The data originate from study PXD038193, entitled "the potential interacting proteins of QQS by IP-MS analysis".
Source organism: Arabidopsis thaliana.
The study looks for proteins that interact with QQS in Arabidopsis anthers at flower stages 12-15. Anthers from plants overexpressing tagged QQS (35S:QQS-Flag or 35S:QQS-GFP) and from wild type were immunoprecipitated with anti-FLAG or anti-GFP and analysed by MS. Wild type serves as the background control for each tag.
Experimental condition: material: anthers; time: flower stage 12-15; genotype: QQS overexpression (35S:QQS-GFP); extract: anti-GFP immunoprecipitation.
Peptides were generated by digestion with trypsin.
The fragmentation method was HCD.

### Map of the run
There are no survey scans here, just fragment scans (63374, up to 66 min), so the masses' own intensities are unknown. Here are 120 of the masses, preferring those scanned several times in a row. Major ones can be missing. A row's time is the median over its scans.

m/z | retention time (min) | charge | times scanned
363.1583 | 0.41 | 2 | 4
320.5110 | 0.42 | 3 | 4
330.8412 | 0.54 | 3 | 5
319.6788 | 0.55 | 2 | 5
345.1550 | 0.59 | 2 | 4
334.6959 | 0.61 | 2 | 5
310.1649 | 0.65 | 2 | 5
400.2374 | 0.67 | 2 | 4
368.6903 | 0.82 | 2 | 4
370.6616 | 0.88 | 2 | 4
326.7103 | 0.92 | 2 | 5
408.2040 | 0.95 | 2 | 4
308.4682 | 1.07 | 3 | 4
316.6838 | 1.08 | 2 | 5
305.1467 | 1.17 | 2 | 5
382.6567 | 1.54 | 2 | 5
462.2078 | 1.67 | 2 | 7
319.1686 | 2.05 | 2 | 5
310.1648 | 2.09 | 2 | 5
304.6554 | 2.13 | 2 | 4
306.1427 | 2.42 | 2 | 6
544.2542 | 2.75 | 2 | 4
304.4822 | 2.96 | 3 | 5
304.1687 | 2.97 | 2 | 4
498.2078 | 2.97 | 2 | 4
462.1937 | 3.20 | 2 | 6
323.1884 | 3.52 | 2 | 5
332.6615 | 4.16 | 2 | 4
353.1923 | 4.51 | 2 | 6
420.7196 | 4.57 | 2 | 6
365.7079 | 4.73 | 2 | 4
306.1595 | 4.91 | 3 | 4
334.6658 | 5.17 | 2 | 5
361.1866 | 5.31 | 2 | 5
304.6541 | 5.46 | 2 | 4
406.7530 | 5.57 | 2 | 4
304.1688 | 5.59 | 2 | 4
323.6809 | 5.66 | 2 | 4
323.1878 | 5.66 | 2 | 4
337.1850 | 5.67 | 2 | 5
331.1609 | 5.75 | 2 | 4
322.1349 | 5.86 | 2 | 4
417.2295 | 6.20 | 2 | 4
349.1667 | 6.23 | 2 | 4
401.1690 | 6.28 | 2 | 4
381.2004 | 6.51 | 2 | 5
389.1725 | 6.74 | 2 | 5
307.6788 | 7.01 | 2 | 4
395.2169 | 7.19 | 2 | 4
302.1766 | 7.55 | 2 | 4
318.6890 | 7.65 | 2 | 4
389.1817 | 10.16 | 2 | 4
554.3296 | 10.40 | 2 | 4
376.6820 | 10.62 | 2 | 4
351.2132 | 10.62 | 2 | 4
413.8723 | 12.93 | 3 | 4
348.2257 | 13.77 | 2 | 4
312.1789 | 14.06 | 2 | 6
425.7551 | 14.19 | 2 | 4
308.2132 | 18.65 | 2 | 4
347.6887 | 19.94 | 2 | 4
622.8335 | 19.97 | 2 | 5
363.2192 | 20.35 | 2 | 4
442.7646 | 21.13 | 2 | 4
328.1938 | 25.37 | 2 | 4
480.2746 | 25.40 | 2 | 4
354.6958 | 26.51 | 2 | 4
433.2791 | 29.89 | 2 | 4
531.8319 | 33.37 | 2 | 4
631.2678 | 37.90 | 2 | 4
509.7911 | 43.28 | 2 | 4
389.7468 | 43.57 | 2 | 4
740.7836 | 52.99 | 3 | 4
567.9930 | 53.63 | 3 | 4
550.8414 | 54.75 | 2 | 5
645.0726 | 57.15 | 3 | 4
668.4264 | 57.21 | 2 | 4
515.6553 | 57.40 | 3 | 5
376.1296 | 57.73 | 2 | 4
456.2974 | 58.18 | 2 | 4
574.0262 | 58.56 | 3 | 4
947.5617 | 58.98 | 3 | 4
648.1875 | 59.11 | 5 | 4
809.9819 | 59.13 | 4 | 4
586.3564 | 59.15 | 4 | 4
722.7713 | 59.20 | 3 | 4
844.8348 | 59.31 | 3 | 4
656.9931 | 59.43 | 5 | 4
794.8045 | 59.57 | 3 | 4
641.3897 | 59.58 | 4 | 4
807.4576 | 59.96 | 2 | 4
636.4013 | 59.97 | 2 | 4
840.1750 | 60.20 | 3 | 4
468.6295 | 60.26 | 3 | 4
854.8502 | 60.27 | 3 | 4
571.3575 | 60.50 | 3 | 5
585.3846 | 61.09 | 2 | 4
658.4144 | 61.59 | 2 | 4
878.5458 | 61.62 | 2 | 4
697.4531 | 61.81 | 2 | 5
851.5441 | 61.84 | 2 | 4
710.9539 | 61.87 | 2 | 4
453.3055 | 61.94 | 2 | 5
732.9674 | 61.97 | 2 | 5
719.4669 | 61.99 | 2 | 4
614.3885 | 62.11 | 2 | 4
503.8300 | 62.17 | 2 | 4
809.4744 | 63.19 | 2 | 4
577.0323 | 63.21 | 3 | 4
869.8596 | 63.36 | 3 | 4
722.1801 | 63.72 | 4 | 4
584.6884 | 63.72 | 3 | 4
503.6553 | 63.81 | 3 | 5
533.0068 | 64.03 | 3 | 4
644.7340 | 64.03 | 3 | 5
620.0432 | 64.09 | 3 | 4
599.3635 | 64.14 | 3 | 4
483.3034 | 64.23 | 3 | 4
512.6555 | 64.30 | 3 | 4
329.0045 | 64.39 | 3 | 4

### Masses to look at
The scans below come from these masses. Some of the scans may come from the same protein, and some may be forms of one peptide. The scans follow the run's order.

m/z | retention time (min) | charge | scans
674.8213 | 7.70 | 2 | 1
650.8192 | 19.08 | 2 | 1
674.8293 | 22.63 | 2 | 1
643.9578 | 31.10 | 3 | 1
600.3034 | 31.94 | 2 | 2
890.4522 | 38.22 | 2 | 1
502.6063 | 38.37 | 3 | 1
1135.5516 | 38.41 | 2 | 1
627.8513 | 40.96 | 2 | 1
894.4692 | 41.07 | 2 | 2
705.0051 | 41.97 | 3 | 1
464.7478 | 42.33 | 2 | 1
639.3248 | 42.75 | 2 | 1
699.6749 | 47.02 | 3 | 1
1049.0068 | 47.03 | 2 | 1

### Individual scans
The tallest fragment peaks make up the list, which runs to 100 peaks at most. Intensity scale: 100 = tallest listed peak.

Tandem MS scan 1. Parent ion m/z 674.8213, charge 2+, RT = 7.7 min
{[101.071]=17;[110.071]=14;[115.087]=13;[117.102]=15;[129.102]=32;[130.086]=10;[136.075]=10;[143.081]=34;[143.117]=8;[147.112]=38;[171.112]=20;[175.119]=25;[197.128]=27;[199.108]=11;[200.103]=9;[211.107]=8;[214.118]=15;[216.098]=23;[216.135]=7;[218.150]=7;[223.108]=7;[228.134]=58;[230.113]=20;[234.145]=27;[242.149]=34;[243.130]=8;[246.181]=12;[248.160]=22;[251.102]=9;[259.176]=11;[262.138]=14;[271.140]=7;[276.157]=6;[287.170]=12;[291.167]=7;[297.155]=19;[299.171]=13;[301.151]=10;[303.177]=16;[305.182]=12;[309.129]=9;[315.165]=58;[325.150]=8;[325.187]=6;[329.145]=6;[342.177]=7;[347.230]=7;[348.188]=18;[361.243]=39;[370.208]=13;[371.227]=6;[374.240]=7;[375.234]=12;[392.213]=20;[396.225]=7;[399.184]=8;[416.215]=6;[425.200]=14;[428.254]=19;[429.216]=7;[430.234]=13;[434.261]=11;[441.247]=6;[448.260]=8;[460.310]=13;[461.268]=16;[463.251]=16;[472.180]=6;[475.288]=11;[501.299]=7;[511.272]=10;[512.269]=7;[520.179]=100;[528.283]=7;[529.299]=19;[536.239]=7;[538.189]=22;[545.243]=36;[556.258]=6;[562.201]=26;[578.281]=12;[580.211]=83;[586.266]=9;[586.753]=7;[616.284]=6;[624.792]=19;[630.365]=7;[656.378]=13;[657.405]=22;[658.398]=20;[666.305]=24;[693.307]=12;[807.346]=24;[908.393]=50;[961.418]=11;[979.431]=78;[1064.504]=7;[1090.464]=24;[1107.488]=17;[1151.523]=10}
Top candidate: AAVQATNDDASASK
Confidence: 99%
From: Leucine carboxyl methyltransferase 1 homolog (LCMT1, Q8VY08)
Annotated peaks: imm. Q 101.07; a2 115.09; y1-H2O 129.10; y1-NH3 130.09; b2 143.08; y1 147.11; y2-H2O 216.14; internal ASA 230.11; y2 234.15; b3 242.15; y3-H2O 287.17; internal AVQ 299.17; internal QAT 301.15; y3 305.18; b4 370.21; y4 392.21; b5 441.25; y5 463.25; y11-H2O++ 545.24; y6 578.28; prec-NH3++ 666.31; y7 693.31; y8 807.35; y9 908.39; y10-H2O 961.42; y10 979.43; y11-NH3 1090.46; y11 1107.49

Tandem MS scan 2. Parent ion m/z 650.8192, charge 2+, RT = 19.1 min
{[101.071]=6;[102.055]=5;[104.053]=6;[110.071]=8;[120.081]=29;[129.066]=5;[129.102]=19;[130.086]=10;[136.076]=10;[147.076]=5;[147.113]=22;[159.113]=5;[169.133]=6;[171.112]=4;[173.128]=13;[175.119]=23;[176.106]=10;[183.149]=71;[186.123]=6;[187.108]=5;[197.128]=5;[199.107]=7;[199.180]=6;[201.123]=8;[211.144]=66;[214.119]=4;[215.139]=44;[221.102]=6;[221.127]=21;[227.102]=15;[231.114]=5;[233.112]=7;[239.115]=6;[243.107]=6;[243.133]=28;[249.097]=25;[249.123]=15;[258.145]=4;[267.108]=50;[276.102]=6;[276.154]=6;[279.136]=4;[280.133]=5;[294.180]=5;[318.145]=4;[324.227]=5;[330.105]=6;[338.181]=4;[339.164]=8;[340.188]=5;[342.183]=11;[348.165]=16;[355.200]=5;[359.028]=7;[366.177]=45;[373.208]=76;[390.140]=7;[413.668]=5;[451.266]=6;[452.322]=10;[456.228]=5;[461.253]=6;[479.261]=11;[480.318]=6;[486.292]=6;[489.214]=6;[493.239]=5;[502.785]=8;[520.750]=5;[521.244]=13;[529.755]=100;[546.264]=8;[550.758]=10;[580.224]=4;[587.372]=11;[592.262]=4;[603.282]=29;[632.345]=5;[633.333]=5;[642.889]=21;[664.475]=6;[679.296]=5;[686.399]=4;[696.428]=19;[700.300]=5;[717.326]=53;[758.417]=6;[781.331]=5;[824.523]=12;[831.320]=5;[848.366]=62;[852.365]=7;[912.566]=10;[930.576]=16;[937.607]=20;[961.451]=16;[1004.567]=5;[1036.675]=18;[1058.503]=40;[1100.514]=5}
Top candidate: LEPLMNGGGQER
Confidence: 99%
From: Cysteine desulfurase, mitochondrial (NIFS1, O49543)
Annotated peaks: imm. Q 101.07; imm. E 102.06; imm. M 104.05; y1 175.12; a2 215.14; internal GGQ 243.11; b2 243.13; b3 340.19; internal PLM 342.18; internal PLMN 456.23; y10-H2O++ 520.75; y10-NH3++ 521.24; y10++ 529.76; y5 546.26; y6 603.28; y7-NH3 700.30; y7 717.33; y8 848.37; y9 961.45; y10 1058.50

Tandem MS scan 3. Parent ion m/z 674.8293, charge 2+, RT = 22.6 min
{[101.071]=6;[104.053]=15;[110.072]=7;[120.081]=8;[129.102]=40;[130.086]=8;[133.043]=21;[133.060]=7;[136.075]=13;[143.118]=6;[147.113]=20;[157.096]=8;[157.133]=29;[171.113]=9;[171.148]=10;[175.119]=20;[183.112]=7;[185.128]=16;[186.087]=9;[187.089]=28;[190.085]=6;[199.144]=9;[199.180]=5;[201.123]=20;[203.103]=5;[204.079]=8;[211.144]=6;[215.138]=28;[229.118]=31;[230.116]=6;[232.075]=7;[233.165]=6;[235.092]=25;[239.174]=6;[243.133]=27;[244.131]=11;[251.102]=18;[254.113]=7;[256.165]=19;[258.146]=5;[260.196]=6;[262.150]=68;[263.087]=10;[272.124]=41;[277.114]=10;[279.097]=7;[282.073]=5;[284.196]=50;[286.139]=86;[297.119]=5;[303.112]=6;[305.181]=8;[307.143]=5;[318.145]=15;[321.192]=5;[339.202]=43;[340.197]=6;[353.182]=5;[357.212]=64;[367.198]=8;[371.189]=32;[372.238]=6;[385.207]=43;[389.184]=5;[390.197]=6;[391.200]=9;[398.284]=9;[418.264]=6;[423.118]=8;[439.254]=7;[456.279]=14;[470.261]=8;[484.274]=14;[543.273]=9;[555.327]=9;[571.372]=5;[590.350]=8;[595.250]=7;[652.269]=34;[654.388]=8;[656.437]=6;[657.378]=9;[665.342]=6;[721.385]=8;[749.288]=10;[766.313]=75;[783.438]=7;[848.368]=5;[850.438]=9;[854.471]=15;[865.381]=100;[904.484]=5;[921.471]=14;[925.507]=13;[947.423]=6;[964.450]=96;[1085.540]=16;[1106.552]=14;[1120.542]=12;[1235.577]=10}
Top candidate: LDGVVVNGSMDSR
Confidence: 99%
From: Cysteine desulfurase, mitochondrial (NIFS1, O49543)
Annotated peaks: imm. M 104.05; y1 175.12; a2 201.12; b2 229.12; internal GVV 256.17; a3 258.15; y2 262.15; internal DGV 272.12; b3 286.14; a4 357.21; b4-H2O 367.20; internal DGVV 371.19; b4 385.21; a5 456.28; b5 484.27; y5 595.25; y6 652.27; y7-NH3 749.29; y7 766.31; y8 865.38; y9-NH3 947.42; y9 964.45; y11 1120.54
Apparently also in the isolation window: MMC(+57.02)AAEVHLGTK, charge 2, m/z 674.31; its peaks: y1 147.11; b2 263.09; y3 305.18; y4 418.26; b3 423.12; y5 555.33; y6 654.39; y7 783.44; y8 854.47; y9 925.51; y10 1085.54

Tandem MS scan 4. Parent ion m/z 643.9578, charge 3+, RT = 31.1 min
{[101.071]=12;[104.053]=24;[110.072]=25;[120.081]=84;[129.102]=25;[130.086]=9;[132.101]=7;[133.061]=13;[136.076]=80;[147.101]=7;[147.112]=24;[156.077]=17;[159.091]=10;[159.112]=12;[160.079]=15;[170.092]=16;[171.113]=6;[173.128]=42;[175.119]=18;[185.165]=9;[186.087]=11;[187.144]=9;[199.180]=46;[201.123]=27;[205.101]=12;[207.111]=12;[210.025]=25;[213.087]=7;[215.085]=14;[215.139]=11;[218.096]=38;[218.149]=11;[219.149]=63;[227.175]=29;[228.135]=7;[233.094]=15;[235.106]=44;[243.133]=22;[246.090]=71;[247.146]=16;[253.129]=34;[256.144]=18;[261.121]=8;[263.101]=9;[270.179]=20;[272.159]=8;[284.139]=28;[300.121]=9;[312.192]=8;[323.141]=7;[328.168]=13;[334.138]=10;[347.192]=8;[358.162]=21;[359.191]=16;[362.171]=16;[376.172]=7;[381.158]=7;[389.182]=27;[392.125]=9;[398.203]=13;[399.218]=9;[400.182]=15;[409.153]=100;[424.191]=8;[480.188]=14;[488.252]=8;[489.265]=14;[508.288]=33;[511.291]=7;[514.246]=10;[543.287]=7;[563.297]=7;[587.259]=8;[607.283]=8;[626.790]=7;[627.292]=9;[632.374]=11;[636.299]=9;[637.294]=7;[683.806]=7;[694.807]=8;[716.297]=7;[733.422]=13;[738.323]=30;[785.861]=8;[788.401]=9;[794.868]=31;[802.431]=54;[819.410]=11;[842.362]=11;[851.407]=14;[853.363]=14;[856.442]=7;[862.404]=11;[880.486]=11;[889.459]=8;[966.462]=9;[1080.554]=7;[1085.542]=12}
Top candidate: VFDAMNASQIHEYGNPH
Confidence: 98%
From: Cysteine desulfurase, mitochondrial (NIFS1, O49543)
Annotated peaks: imm. Q 101.07; imm. M 104.05; imm. H 110.07; imm. F 120.08; imm. Y 136.08; y1 156.08; a2 219.15; b2 247.15; y2 253.13; internal FDA 334.14; b3 362.17; y4 424.19; y5 587.26; y11++ 626.79; y11++ isotope 627.29; y12++ 683.81; y6 716.30; y15++ 842.36; y7 853.36; y8 966.46

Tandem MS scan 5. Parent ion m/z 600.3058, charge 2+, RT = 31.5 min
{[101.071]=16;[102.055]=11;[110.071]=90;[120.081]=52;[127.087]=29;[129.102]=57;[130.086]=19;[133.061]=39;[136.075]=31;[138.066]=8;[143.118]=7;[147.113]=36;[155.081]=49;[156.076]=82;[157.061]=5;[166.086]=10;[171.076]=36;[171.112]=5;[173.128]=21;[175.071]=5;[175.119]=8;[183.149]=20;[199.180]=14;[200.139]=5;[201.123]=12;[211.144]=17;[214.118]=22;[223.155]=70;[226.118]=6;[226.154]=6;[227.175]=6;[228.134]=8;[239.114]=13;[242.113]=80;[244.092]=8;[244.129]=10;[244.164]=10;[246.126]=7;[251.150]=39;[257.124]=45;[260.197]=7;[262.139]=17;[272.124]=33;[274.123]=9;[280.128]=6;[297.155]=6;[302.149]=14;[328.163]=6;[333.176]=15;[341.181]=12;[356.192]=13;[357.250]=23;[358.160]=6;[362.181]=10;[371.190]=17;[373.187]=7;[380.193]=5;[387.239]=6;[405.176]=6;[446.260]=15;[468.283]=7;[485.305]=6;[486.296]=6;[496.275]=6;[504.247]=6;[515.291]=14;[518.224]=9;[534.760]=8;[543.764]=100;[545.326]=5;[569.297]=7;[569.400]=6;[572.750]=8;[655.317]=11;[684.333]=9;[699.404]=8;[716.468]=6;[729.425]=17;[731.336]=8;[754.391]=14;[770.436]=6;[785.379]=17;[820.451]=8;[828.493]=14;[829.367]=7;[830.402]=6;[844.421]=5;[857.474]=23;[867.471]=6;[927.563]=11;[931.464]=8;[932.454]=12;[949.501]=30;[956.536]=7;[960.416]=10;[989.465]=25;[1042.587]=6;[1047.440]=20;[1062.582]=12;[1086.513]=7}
Top candidate: IPGFTDNVVTH
Confidence: 99%
From: Mitochondrial uncoupling protein 1 (PUMP1, O81845)
Annotated peaks: imm. H 110.07; imm. F 120.08; y1-H2O 138.07; y1 156.08; a2 183.15; b2 211.14; y2-H2O 239.11; y2 257.12; internal PGF 302.15; y3 356.19; internal PGFTD 518.22; y10-H2O++ 534.76; y10++ 543.76; y5 569.30; y6 684.33; y7 785.38; b8 844.42; y8 932.45; y9 989.47; y10 1086.51

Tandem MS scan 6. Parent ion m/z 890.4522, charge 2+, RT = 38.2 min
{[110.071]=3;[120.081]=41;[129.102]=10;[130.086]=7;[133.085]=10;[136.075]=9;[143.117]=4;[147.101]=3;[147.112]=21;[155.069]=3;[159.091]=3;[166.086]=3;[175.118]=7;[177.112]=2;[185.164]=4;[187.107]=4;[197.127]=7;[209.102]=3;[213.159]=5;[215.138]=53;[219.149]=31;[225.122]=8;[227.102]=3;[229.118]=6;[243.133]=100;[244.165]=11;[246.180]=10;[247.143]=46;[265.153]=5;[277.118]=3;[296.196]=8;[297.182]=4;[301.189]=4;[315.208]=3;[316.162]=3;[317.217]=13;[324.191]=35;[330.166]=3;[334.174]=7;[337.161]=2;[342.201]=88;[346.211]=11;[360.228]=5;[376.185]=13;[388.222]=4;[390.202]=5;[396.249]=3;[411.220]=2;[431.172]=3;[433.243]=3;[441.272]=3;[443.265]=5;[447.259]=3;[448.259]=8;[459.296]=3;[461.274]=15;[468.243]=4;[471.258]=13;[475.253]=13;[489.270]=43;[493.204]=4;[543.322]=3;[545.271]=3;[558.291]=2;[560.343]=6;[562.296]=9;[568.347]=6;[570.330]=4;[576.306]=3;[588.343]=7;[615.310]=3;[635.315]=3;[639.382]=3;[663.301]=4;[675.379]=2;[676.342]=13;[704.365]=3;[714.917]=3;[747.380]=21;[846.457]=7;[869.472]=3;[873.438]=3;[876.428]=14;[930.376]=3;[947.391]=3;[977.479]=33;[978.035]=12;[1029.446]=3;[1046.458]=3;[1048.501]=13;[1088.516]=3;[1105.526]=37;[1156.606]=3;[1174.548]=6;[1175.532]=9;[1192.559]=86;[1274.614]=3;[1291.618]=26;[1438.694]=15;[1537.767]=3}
Top candidate: EIVFVSGATEANNMAVK
Confidence: 99%
From: Cysteine desulfurase, mitochondrial (NIFS1, O49543)
Annotated peaks: imm. F 120.08; y1-H2O 129.10; y1-NH3 130.09; y1 147.11; internal IV-CO 185.16; internal VS 187.11; internal IV 213.16; a2 215.14; internal VF-CO 219.15; b2-H2O 225.12; b2 243.13; y2 246.18; internal VF 247.14; y3 317.22; b3-H2O 324.19; internal FVS 334.17; b3 342.20; internal VFV 346.21; internal IVF 360.23; internal ANNM 431.17; internal VFVS 433.24; y4 448.26; internal IVFV 459.30; a4 461.27; b4-H2O 471.26; b4 489.27; y5-NH3 545.27; a5 560.34; y5 562.30; b5-H2O 570.33; b5 588.34; y6 676.34; y7 747.38; y8 876.43; y10 1048.50; y11 1105.53; y12-H2O 1174.55; y12-NH3 1175.53; y12 1192.56; y13 1291.62; y14 1438.69; y15 1537.77

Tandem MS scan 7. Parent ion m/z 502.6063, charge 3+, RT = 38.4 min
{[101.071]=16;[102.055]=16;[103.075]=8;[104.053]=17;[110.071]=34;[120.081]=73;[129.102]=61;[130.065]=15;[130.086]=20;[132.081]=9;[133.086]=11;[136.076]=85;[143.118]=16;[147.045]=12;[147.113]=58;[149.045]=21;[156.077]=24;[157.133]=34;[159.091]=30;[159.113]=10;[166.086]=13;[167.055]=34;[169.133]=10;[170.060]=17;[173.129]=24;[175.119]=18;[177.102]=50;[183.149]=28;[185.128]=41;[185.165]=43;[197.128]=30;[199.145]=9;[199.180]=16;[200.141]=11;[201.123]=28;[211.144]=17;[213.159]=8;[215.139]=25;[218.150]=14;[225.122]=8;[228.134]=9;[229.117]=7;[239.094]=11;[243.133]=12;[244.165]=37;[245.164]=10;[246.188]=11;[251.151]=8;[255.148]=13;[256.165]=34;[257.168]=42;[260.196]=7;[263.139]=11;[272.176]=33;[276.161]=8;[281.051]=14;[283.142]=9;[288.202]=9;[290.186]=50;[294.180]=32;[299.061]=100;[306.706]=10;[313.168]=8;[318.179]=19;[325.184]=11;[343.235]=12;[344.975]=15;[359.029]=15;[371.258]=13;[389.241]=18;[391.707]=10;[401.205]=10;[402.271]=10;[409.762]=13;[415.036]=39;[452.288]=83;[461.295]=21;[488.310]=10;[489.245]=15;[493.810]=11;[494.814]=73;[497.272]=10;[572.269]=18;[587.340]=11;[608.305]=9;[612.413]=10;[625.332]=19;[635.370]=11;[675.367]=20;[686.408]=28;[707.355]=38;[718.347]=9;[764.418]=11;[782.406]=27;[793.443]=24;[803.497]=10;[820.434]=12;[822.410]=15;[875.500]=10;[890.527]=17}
Top candidate: DGKPVQVPIYDFK
Confidence: 99%
From: Inorganic pyrophosphatase TTM1 (TTM1, Q9C9B9)
Annotated peaks: imm. Q 101.07; imm. F 120.08; y1-H2O 129.10; y1-NH3 130.09; imm. Y 136.08; y1 147.11; b3-H2O 283.14; y2 294.18; b6++ 313.17; y6++ 391.71; b5 497.27; y4 572.27; b6-NH3 608.31; b6 625.33; y6 782.41

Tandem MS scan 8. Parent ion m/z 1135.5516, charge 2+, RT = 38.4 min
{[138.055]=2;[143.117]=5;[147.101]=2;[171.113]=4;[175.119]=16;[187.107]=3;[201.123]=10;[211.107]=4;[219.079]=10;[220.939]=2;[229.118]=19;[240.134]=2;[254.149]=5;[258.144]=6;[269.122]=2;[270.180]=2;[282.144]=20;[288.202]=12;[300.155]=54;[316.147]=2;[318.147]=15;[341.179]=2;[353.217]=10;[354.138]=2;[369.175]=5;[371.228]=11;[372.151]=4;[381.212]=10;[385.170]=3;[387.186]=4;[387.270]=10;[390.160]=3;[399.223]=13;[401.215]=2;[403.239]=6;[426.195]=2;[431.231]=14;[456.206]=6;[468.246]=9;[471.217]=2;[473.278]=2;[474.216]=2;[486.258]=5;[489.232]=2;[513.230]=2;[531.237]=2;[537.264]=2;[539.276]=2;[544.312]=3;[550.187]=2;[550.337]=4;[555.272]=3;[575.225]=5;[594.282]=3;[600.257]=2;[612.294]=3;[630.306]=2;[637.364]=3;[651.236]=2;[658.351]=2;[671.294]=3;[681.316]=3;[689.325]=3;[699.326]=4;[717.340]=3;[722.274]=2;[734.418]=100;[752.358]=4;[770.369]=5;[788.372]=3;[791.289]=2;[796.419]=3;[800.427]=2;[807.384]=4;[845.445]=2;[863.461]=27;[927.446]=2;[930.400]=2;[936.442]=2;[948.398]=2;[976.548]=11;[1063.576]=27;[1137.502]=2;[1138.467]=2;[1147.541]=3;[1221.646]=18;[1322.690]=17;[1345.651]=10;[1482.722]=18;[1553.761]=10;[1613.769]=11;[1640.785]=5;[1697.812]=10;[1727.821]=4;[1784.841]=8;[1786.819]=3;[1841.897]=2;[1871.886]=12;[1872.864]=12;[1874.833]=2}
Top candidate: EVAVSSGSAC(+57.02)TSASLEPSYVLR
Confidence: 99%
From: Cysteine desulfurase, mitochondrial (NIFS1, O49543)
Annotated peaks: internal VA-CO 143.12; internal VA 171.11; y1 175.12; internal VS 187.11; a2 201.12; b2-H2O 211.11; b2 229.12; internal AVS-H2O 240.13; internal AVS 258.14; internal VAV 270.18; b3-H2O 282.14; y2 288.20; b3 300.16; a4 371.23; b4-H2O 381.21; y3 387.27; b4 399.22; b5-H2O 468.25; b5 486.26; y4 550.34; b6-H2O 555.27; b7-H2O 612.29; b7 630.31; y5 637.36; b8-H2O 699.33; b8 717.34; y6 734.42; b9-H2O 770.37; b9 788.37; y7-H2O 845.45; y7 863.46; b10-H2O 930.40; y18++ 936.44; b10 948.40; y8 976.55; y9 1063.58; y11 1221.65; y12 1322.69; y13 1482.72; y14 1553.76; y15 1640.79; y16 1697.81; y17 1784.84; y18 1871.89

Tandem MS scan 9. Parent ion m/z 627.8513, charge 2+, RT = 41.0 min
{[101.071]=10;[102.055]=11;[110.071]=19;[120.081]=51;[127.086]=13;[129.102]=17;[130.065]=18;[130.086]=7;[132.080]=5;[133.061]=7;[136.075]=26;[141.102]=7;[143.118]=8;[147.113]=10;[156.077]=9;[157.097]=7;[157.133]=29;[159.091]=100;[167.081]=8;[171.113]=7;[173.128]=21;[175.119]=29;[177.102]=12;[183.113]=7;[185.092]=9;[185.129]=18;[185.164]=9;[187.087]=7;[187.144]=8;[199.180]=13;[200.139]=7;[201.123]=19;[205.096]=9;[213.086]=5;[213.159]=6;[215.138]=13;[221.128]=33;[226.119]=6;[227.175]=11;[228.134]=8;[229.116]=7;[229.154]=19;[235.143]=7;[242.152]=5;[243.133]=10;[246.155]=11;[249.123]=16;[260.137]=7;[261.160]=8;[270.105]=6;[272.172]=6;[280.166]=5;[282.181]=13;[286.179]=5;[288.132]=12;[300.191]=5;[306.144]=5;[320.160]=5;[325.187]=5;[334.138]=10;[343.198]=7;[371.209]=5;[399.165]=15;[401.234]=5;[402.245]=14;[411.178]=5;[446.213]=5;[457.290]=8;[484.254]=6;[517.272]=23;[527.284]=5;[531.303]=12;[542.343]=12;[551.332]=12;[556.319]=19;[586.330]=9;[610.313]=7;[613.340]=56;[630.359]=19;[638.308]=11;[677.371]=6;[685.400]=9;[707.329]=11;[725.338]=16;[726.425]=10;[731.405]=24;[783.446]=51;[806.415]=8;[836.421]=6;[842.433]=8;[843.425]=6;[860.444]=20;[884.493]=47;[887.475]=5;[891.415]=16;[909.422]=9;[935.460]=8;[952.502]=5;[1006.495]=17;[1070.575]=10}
Top candidate: ALWTGLGPNVAR
Confidence: 99%
From: Mitochondrial uncoupling protein 1 (PUMP1, O81845)
Annotated peaks: a2 157.13; imm. W 159.09; y1 175.12; b2 185.13; internal GLG 228.13; y2 246.16; internal GLGP 325.19; b3 371.21; y5 556.32; y6 613.34; y7 726.43; y8 783.45; y9 884.49; y10 1070.58

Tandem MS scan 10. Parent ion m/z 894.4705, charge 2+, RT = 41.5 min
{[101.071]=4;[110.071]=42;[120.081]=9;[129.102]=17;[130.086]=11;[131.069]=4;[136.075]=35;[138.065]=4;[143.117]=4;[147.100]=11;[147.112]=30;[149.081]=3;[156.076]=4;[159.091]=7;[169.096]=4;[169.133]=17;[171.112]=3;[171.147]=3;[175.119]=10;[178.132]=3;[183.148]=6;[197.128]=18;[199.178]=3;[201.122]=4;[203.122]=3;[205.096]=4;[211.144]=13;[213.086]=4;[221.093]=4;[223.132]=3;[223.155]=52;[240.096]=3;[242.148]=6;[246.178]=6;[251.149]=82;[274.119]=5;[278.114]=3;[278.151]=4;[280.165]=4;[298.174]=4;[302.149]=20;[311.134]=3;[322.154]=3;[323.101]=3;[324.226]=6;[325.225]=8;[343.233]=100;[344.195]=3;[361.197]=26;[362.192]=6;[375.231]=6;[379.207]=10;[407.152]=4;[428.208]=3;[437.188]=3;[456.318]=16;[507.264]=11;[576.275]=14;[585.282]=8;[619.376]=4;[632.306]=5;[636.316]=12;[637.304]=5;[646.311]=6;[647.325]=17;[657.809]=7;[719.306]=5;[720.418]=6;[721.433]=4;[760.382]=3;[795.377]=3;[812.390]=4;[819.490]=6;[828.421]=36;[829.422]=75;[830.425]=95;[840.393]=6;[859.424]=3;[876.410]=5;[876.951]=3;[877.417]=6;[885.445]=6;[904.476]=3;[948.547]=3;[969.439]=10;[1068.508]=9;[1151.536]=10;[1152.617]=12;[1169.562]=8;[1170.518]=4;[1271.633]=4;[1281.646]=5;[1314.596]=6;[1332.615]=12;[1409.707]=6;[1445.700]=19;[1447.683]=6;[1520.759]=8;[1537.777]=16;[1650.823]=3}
Top candidate: HLQQEGFEVTYLPVK
Confidence: 99%
From: Cysteine desulfurase, mitochondrial (NIFS1, O49543)
Annotated peaks: imm. Q 101.07; imm. H 110.07; imm. F 120.08; y1-H2O 129.10; y1-NH3 130.09; imm. Y 136.08; y1 147.11; internal PV-CO 169.13; internal LP-CO 183.15; internal PV 197.13; internal VT 201.12; internal GF 205.10; internal LP 211.14; a2 223.16; internal LQ 242.15; y2 246.18; b2 251.15; y3 343.23; b3-H2O 361.20; b3 379.21; y4 456.32; b4 507.26; b10-H2O++ 576.28; b10++ 585.28; y5 619.38; b5 636.32; b11-H2O++ 657.81; y6 720.42; y13-H2O++ 760.38; y7 819.49; b7 840.39; prec-H2O++ 885.45; y8 948.55; b8 969.44; b9 1068.51; b10-H2O 1151.54; y10 1152.62; b10 1169.56; y11 1281.65; b11-H2O 1314.60; b11 1332.62; y12 1409.71; b12 1445.70; y13-NH3 1520.76; y13 1537.78

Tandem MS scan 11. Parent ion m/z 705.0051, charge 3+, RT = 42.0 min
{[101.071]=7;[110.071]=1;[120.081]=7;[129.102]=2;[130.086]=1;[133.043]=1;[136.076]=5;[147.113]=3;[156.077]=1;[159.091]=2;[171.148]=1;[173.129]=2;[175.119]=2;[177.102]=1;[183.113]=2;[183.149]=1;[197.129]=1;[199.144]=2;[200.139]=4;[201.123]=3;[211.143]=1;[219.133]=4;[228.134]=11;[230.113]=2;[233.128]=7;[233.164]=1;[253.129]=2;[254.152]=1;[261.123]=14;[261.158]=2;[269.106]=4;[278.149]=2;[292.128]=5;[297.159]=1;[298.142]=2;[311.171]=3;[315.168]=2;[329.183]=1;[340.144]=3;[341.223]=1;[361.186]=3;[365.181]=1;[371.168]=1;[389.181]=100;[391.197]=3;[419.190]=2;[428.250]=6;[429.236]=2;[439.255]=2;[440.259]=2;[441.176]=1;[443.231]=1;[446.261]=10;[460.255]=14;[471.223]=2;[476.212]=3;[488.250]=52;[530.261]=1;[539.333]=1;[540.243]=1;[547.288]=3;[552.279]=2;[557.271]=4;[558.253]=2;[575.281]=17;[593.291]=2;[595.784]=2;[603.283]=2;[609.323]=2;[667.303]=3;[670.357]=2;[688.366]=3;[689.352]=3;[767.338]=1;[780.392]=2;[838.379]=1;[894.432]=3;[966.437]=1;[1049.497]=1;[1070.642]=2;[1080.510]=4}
Top candidate: SGTGATQQIVGFGAAC(+57.02)ELAM(+15.99)K
Confidence: 90%
From: Cysteine desulfurase, mitochondrial (NIFS1, O49543)
Annotated peaks: imm. Q 101.07; imm. F 120.08; y1-H2O 129.10; y1-NH3 130.09; imm. C(cam) 133.04; y1 147.11; y3 365.18; y4-H2O 460.26; y6 767.34; y7 838.38; y9 966.44
Apparently also in the isolation window: VTQWNLDFTER, charge 2, m/z 704.84; its peaks: y1 175.12; b2 201.12; b3 329.18; y4 552.28; y5 667.30; y6 780.39; y7 894.43; y8 1080.51

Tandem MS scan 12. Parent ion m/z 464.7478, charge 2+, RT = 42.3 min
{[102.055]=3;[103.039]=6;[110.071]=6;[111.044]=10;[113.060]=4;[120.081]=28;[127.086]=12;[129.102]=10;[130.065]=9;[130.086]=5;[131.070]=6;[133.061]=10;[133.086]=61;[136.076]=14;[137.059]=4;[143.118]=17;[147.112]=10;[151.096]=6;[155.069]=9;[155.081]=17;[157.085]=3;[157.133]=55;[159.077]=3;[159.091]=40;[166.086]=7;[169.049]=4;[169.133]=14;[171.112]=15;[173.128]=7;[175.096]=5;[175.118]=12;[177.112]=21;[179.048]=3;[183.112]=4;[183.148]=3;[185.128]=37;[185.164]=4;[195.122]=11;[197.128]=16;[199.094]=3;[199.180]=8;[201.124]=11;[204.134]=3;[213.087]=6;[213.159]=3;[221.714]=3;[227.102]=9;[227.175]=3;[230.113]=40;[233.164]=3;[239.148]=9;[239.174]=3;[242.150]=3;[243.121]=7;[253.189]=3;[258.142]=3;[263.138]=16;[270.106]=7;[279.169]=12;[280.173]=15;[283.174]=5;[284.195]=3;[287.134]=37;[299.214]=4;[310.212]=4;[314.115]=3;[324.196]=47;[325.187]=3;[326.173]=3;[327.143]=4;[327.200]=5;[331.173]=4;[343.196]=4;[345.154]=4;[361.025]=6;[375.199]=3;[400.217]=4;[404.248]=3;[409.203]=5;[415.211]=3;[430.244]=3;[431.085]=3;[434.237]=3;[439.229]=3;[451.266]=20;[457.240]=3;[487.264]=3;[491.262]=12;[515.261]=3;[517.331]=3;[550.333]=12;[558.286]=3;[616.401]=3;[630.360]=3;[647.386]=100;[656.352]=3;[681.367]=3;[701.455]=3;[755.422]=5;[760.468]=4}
Compared with scan 9, this peptide measures about 326.21 Da lighter. Recurring here: that scan's b2. Shifted by that mass: scan 9's y5 to 230.11 (y2 here), y6 to 287.13 (y3 here), y7 to 400.22 (y4 here), y8 to 457.24 (y5 here), y9 to 558.29 (y6 here).
Top candidate: ALWTGLGPN
Confidence: 99%
From: Mitochondrial uncoupling protein 1 (PUMP1, O81845) (or a close relative)
Annotated peaks: y1 133.06; a2 157.13; imm. W 159.09; b2 185.13; y2-NH3 213.09; y2 230.11; y3-NH3 270.11; y3 287.13; internal GLGP 325.19; internal WTG-H2O 327.14; internal WTG 345.15; y4 400.22; y5 457.24; y6 558.29; b7-H2O 681.37

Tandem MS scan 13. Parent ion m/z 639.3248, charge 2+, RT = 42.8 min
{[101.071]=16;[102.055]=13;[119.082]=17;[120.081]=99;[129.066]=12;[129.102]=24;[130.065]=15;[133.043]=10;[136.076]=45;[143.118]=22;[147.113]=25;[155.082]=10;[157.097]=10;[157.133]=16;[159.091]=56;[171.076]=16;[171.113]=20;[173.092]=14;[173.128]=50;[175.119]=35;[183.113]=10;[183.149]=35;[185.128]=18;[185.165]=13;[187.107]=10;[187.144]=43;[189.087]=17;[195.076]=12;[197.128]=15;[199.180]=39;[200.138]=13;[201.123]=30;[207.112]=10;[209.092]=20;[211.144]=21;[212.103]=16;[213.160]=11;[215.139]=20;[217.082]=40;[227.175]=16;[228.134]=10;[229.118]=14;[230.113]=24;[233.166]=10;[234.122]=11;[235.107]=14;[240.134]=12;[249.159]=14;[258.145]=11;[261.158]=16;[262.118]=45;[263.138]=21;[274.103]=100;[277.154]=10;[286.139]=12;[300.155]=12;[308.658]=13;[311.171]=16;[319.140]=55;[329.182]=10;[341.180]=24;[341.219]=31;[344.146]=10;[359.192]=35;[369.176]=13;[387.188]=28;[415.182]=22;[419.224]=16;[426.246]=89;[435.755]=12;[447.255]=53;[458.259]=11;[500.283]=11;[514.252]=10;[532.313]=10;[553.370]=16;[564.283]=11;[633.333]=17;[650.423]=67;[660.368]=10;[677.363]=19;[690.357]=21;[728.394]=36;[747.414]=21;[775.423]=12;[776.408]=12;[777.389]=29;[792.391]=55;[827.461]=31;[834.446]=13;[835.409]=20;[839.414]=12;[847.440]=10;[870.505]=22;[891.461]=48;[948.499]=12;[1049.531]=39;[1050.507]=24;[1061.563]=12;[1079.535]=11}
Top candidate: TDGLVDLEM(+15.99)LR
Confidence: 99%
From: Cysteine desulfurase, mitochondrial (NIFS1, O49543)
Annotated peaks: imm. E 102.06; y1 175.12; a2 189.09; b2 217.08; b3 274.10; a4 359.19; b4-H2O 369.18; b4 387.19; y4-CH4SO 500.28; y4 564.28; y5 677.36; y6-CH4SO 728.39; y6 792.39; y7-CH4SO 827.46; y7 891.46; y9 1061.56

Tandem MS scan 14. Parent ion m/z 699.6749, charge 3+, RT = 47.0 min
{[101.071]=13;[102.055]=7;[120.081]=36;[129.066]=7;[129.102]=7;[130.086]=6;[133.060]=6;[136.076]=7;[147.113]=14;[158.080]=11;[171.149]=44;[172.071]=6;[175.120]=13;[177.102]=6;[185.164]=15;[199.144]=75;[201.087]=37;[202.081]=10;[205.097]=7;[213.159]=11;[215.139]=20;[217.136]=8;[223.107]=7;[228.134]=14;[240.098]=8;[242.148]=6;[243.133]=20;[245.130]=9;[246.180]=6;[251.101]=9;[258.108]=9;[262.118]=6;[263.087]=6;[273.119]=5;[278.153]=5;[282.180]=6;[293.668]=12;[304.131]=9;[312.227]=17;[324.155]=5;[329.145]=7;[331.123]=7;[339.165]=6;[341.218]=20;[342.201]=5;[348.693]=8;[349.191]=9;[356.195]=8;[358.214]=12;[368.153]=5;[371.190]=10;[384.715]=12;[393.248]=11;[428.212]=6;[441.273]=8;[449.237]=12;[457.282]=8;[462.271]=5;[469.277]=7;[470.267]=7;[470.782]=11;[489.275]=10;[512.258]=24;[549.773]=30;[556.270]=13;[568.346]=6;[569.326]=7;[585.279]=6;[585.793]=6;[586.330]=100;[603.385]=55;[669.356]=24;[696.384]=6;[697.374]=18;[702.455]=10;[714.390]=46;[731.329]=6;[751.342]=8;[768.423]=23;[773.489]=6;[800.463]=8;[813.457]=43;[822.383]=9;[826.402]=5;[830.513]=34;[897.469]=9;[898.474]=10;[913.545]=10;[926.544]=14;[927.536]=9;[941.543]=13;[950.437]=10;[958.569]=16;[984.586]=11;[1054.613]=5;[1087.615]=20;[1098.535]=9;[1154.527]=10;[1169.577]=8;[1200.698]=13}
Against scan 11, the neutral mass is about 15.99 Da lighter. Recurring here: that scan's y1. Moved by the same mass: scan 11's y3 to 349.19, y6 to 751.34, y7 to 822.38, y9 to 950.44.
Top candidate: SGTGATQQIVGFGAAC(+57.02)ELAMK
Confidence: 90%
From: Cysteine desulfurase, mitochondrial (NIFS1, O49543)
Annotated peaks: imm. Q 101.07; imm. E 102.06; imm. F 120.08; y1-H2O 129.10; y1-NH3 130.09; y1 147.11; y2 278.15; y3 349.19; y4 462.27; b8 731.33; y6 751.34; y7 822.38; b9-H2O 826.40; y9 950.44; y11 1154.53

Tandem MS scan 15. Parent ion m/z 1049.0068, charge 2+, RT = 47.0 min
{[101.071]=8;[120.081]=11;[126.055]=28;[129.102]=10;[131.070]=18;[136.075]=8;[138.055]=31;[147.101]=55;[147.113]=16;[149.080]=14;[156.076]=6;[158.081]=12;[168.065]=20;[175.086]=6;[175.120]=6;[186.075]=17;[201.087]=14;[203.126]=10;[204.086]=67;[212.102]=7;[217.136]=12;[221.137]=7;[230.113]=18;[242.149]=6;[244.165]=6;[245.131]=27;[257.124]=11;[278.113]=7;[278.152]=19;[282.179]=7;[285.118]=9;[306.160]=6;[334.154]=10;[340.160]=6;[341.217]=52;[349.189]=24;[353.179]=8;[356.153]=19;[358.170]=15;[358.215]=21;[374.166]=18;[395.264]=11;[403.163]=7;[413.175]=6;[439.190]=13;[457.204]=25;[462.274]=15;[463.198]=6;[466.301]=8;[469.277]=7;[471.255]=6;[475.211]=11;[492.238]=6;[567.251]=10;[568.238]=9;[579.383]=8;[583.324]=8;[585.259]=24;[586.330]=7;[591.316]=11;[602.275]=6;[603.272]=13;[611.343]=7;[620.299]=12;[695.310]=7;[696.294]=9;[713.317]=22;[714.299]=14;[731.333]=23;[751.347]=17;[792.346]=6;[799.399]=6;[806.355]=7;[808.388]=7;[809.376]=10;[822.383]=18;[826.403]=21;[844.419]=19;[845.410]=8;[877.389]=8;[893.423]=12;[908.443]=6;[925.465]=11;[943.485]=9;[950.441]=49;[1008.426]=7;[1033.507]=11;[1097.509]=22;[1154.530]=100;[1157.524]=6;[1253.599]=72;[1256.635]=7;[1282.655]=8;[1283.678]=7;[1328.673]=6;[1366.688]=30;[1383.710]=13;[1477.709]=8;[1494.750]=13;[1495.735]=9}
Same neutral mass as scan 14, at another charge and at about the same time. Recurring here: scan 14's y1, y2, y3, y4, y6, y7, y9 and y11.
Top candidate: SGTGATQQIVGFGAAC(+57.02)ELAMK
Confidence: 99%
From: Cysteine desulfurase, mitochondrial (NIFS1, O49543)
Annotated peaks: imm. Q 101.07; imm. F 120.08; y1-H2O 129.10; y1 147.11; internal TQ-H2O 212.10; internal TQ 230.11; internal QI 242.15; internal QQ 257.12; y2 278.15; b4-H2O 285.12; internal TQQ-H2O 340.16; internal QIV 341.22; y3 349.19; b5-H2O 356.15; internal TQQ 358.17; b5 374.17; internal C(+57.02)EL 403.16; b6-H2O 457.20; y4 462.27; internal QQIV 469.28; internal TQQI 471.26; b6 475.21; b7-H2O 585.26; y5 591.32; b7 603.27; b8-H2O 713.32; b8-NH3 714.30; b8 731.33; y6 751.35; y7 822.38; b9-H2O 826.40; b9 844.42; y8 893.42; b10-H2O 925.47; b10 943.49; y9 950.44; y10 1097.51; y11 1154.53; y12 1253.60; y13 1366.69; y14-NH3 1477.71; y14 1494.75

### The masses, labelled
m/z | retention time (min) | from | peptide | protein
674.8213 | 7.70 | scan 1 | AAVQATNDDASASK | LCMT1
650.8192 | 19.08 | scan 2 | LEPLMNGGGQER | NIFS1
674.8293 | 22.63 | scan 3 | LDGVVVNGSMDSR | NIFS1
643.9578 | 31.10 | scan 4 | VFDAMNASQIHEYGNPH | NIFS1
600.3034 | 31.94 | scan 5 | IPGFTDNVVTH | PUMP1
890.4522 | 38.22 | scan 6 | EIVFVSGATEANNMAVK | NIFS1
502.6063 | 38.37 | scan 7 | DGKPVQVPIYDFK | TTM1
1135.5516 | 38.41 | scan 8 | EVAVSSGSAC(+57.02)TSASLEPSYVLR | NIFS1
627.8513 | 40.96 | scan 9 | ALWTGLGPNVAR | PUMP1
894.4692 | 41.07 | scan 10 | HLQQEGFEVTYLPVK | NIFS1
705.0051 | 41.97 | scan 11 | SGTGATQQIVGFGAAC(+57.02)ELAM(+15.99)K | NIFS1
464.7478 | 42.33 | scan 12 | ALWTGLGPN | PUMP1 (or a close relative)
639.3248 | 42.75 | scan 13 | TDGLVDLEM(+15.99)LR | NIFS1
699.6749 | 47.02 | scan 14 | SGTGATQQIVGFGAAC(+57.02)ELAMK | NIFS1
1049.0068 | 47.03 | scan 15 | SGTGATQQIVGFGAAC(+57.02)ELAMK | NIFS1

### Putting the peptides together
- Scans 2, 3, 4, 6, 8, 10, 11, 13, 14 and 15: 8 peptides of Cysteine desulfurase, mitochondrial (NIFS1, O49543). These scans cover residues 69-85, 116-132, 161-186, 274-285, 289-309, 333-345 and 368-389 of its 453 residues.
- Scans 5, 9 and 12: 3 peptides of Mitochondrial uncoupling protein 1 (PUMP1, O81845). These scans cover residues 174-185 and 207-217 of its 306 residues. 1 of the peptides could also come from a close relative.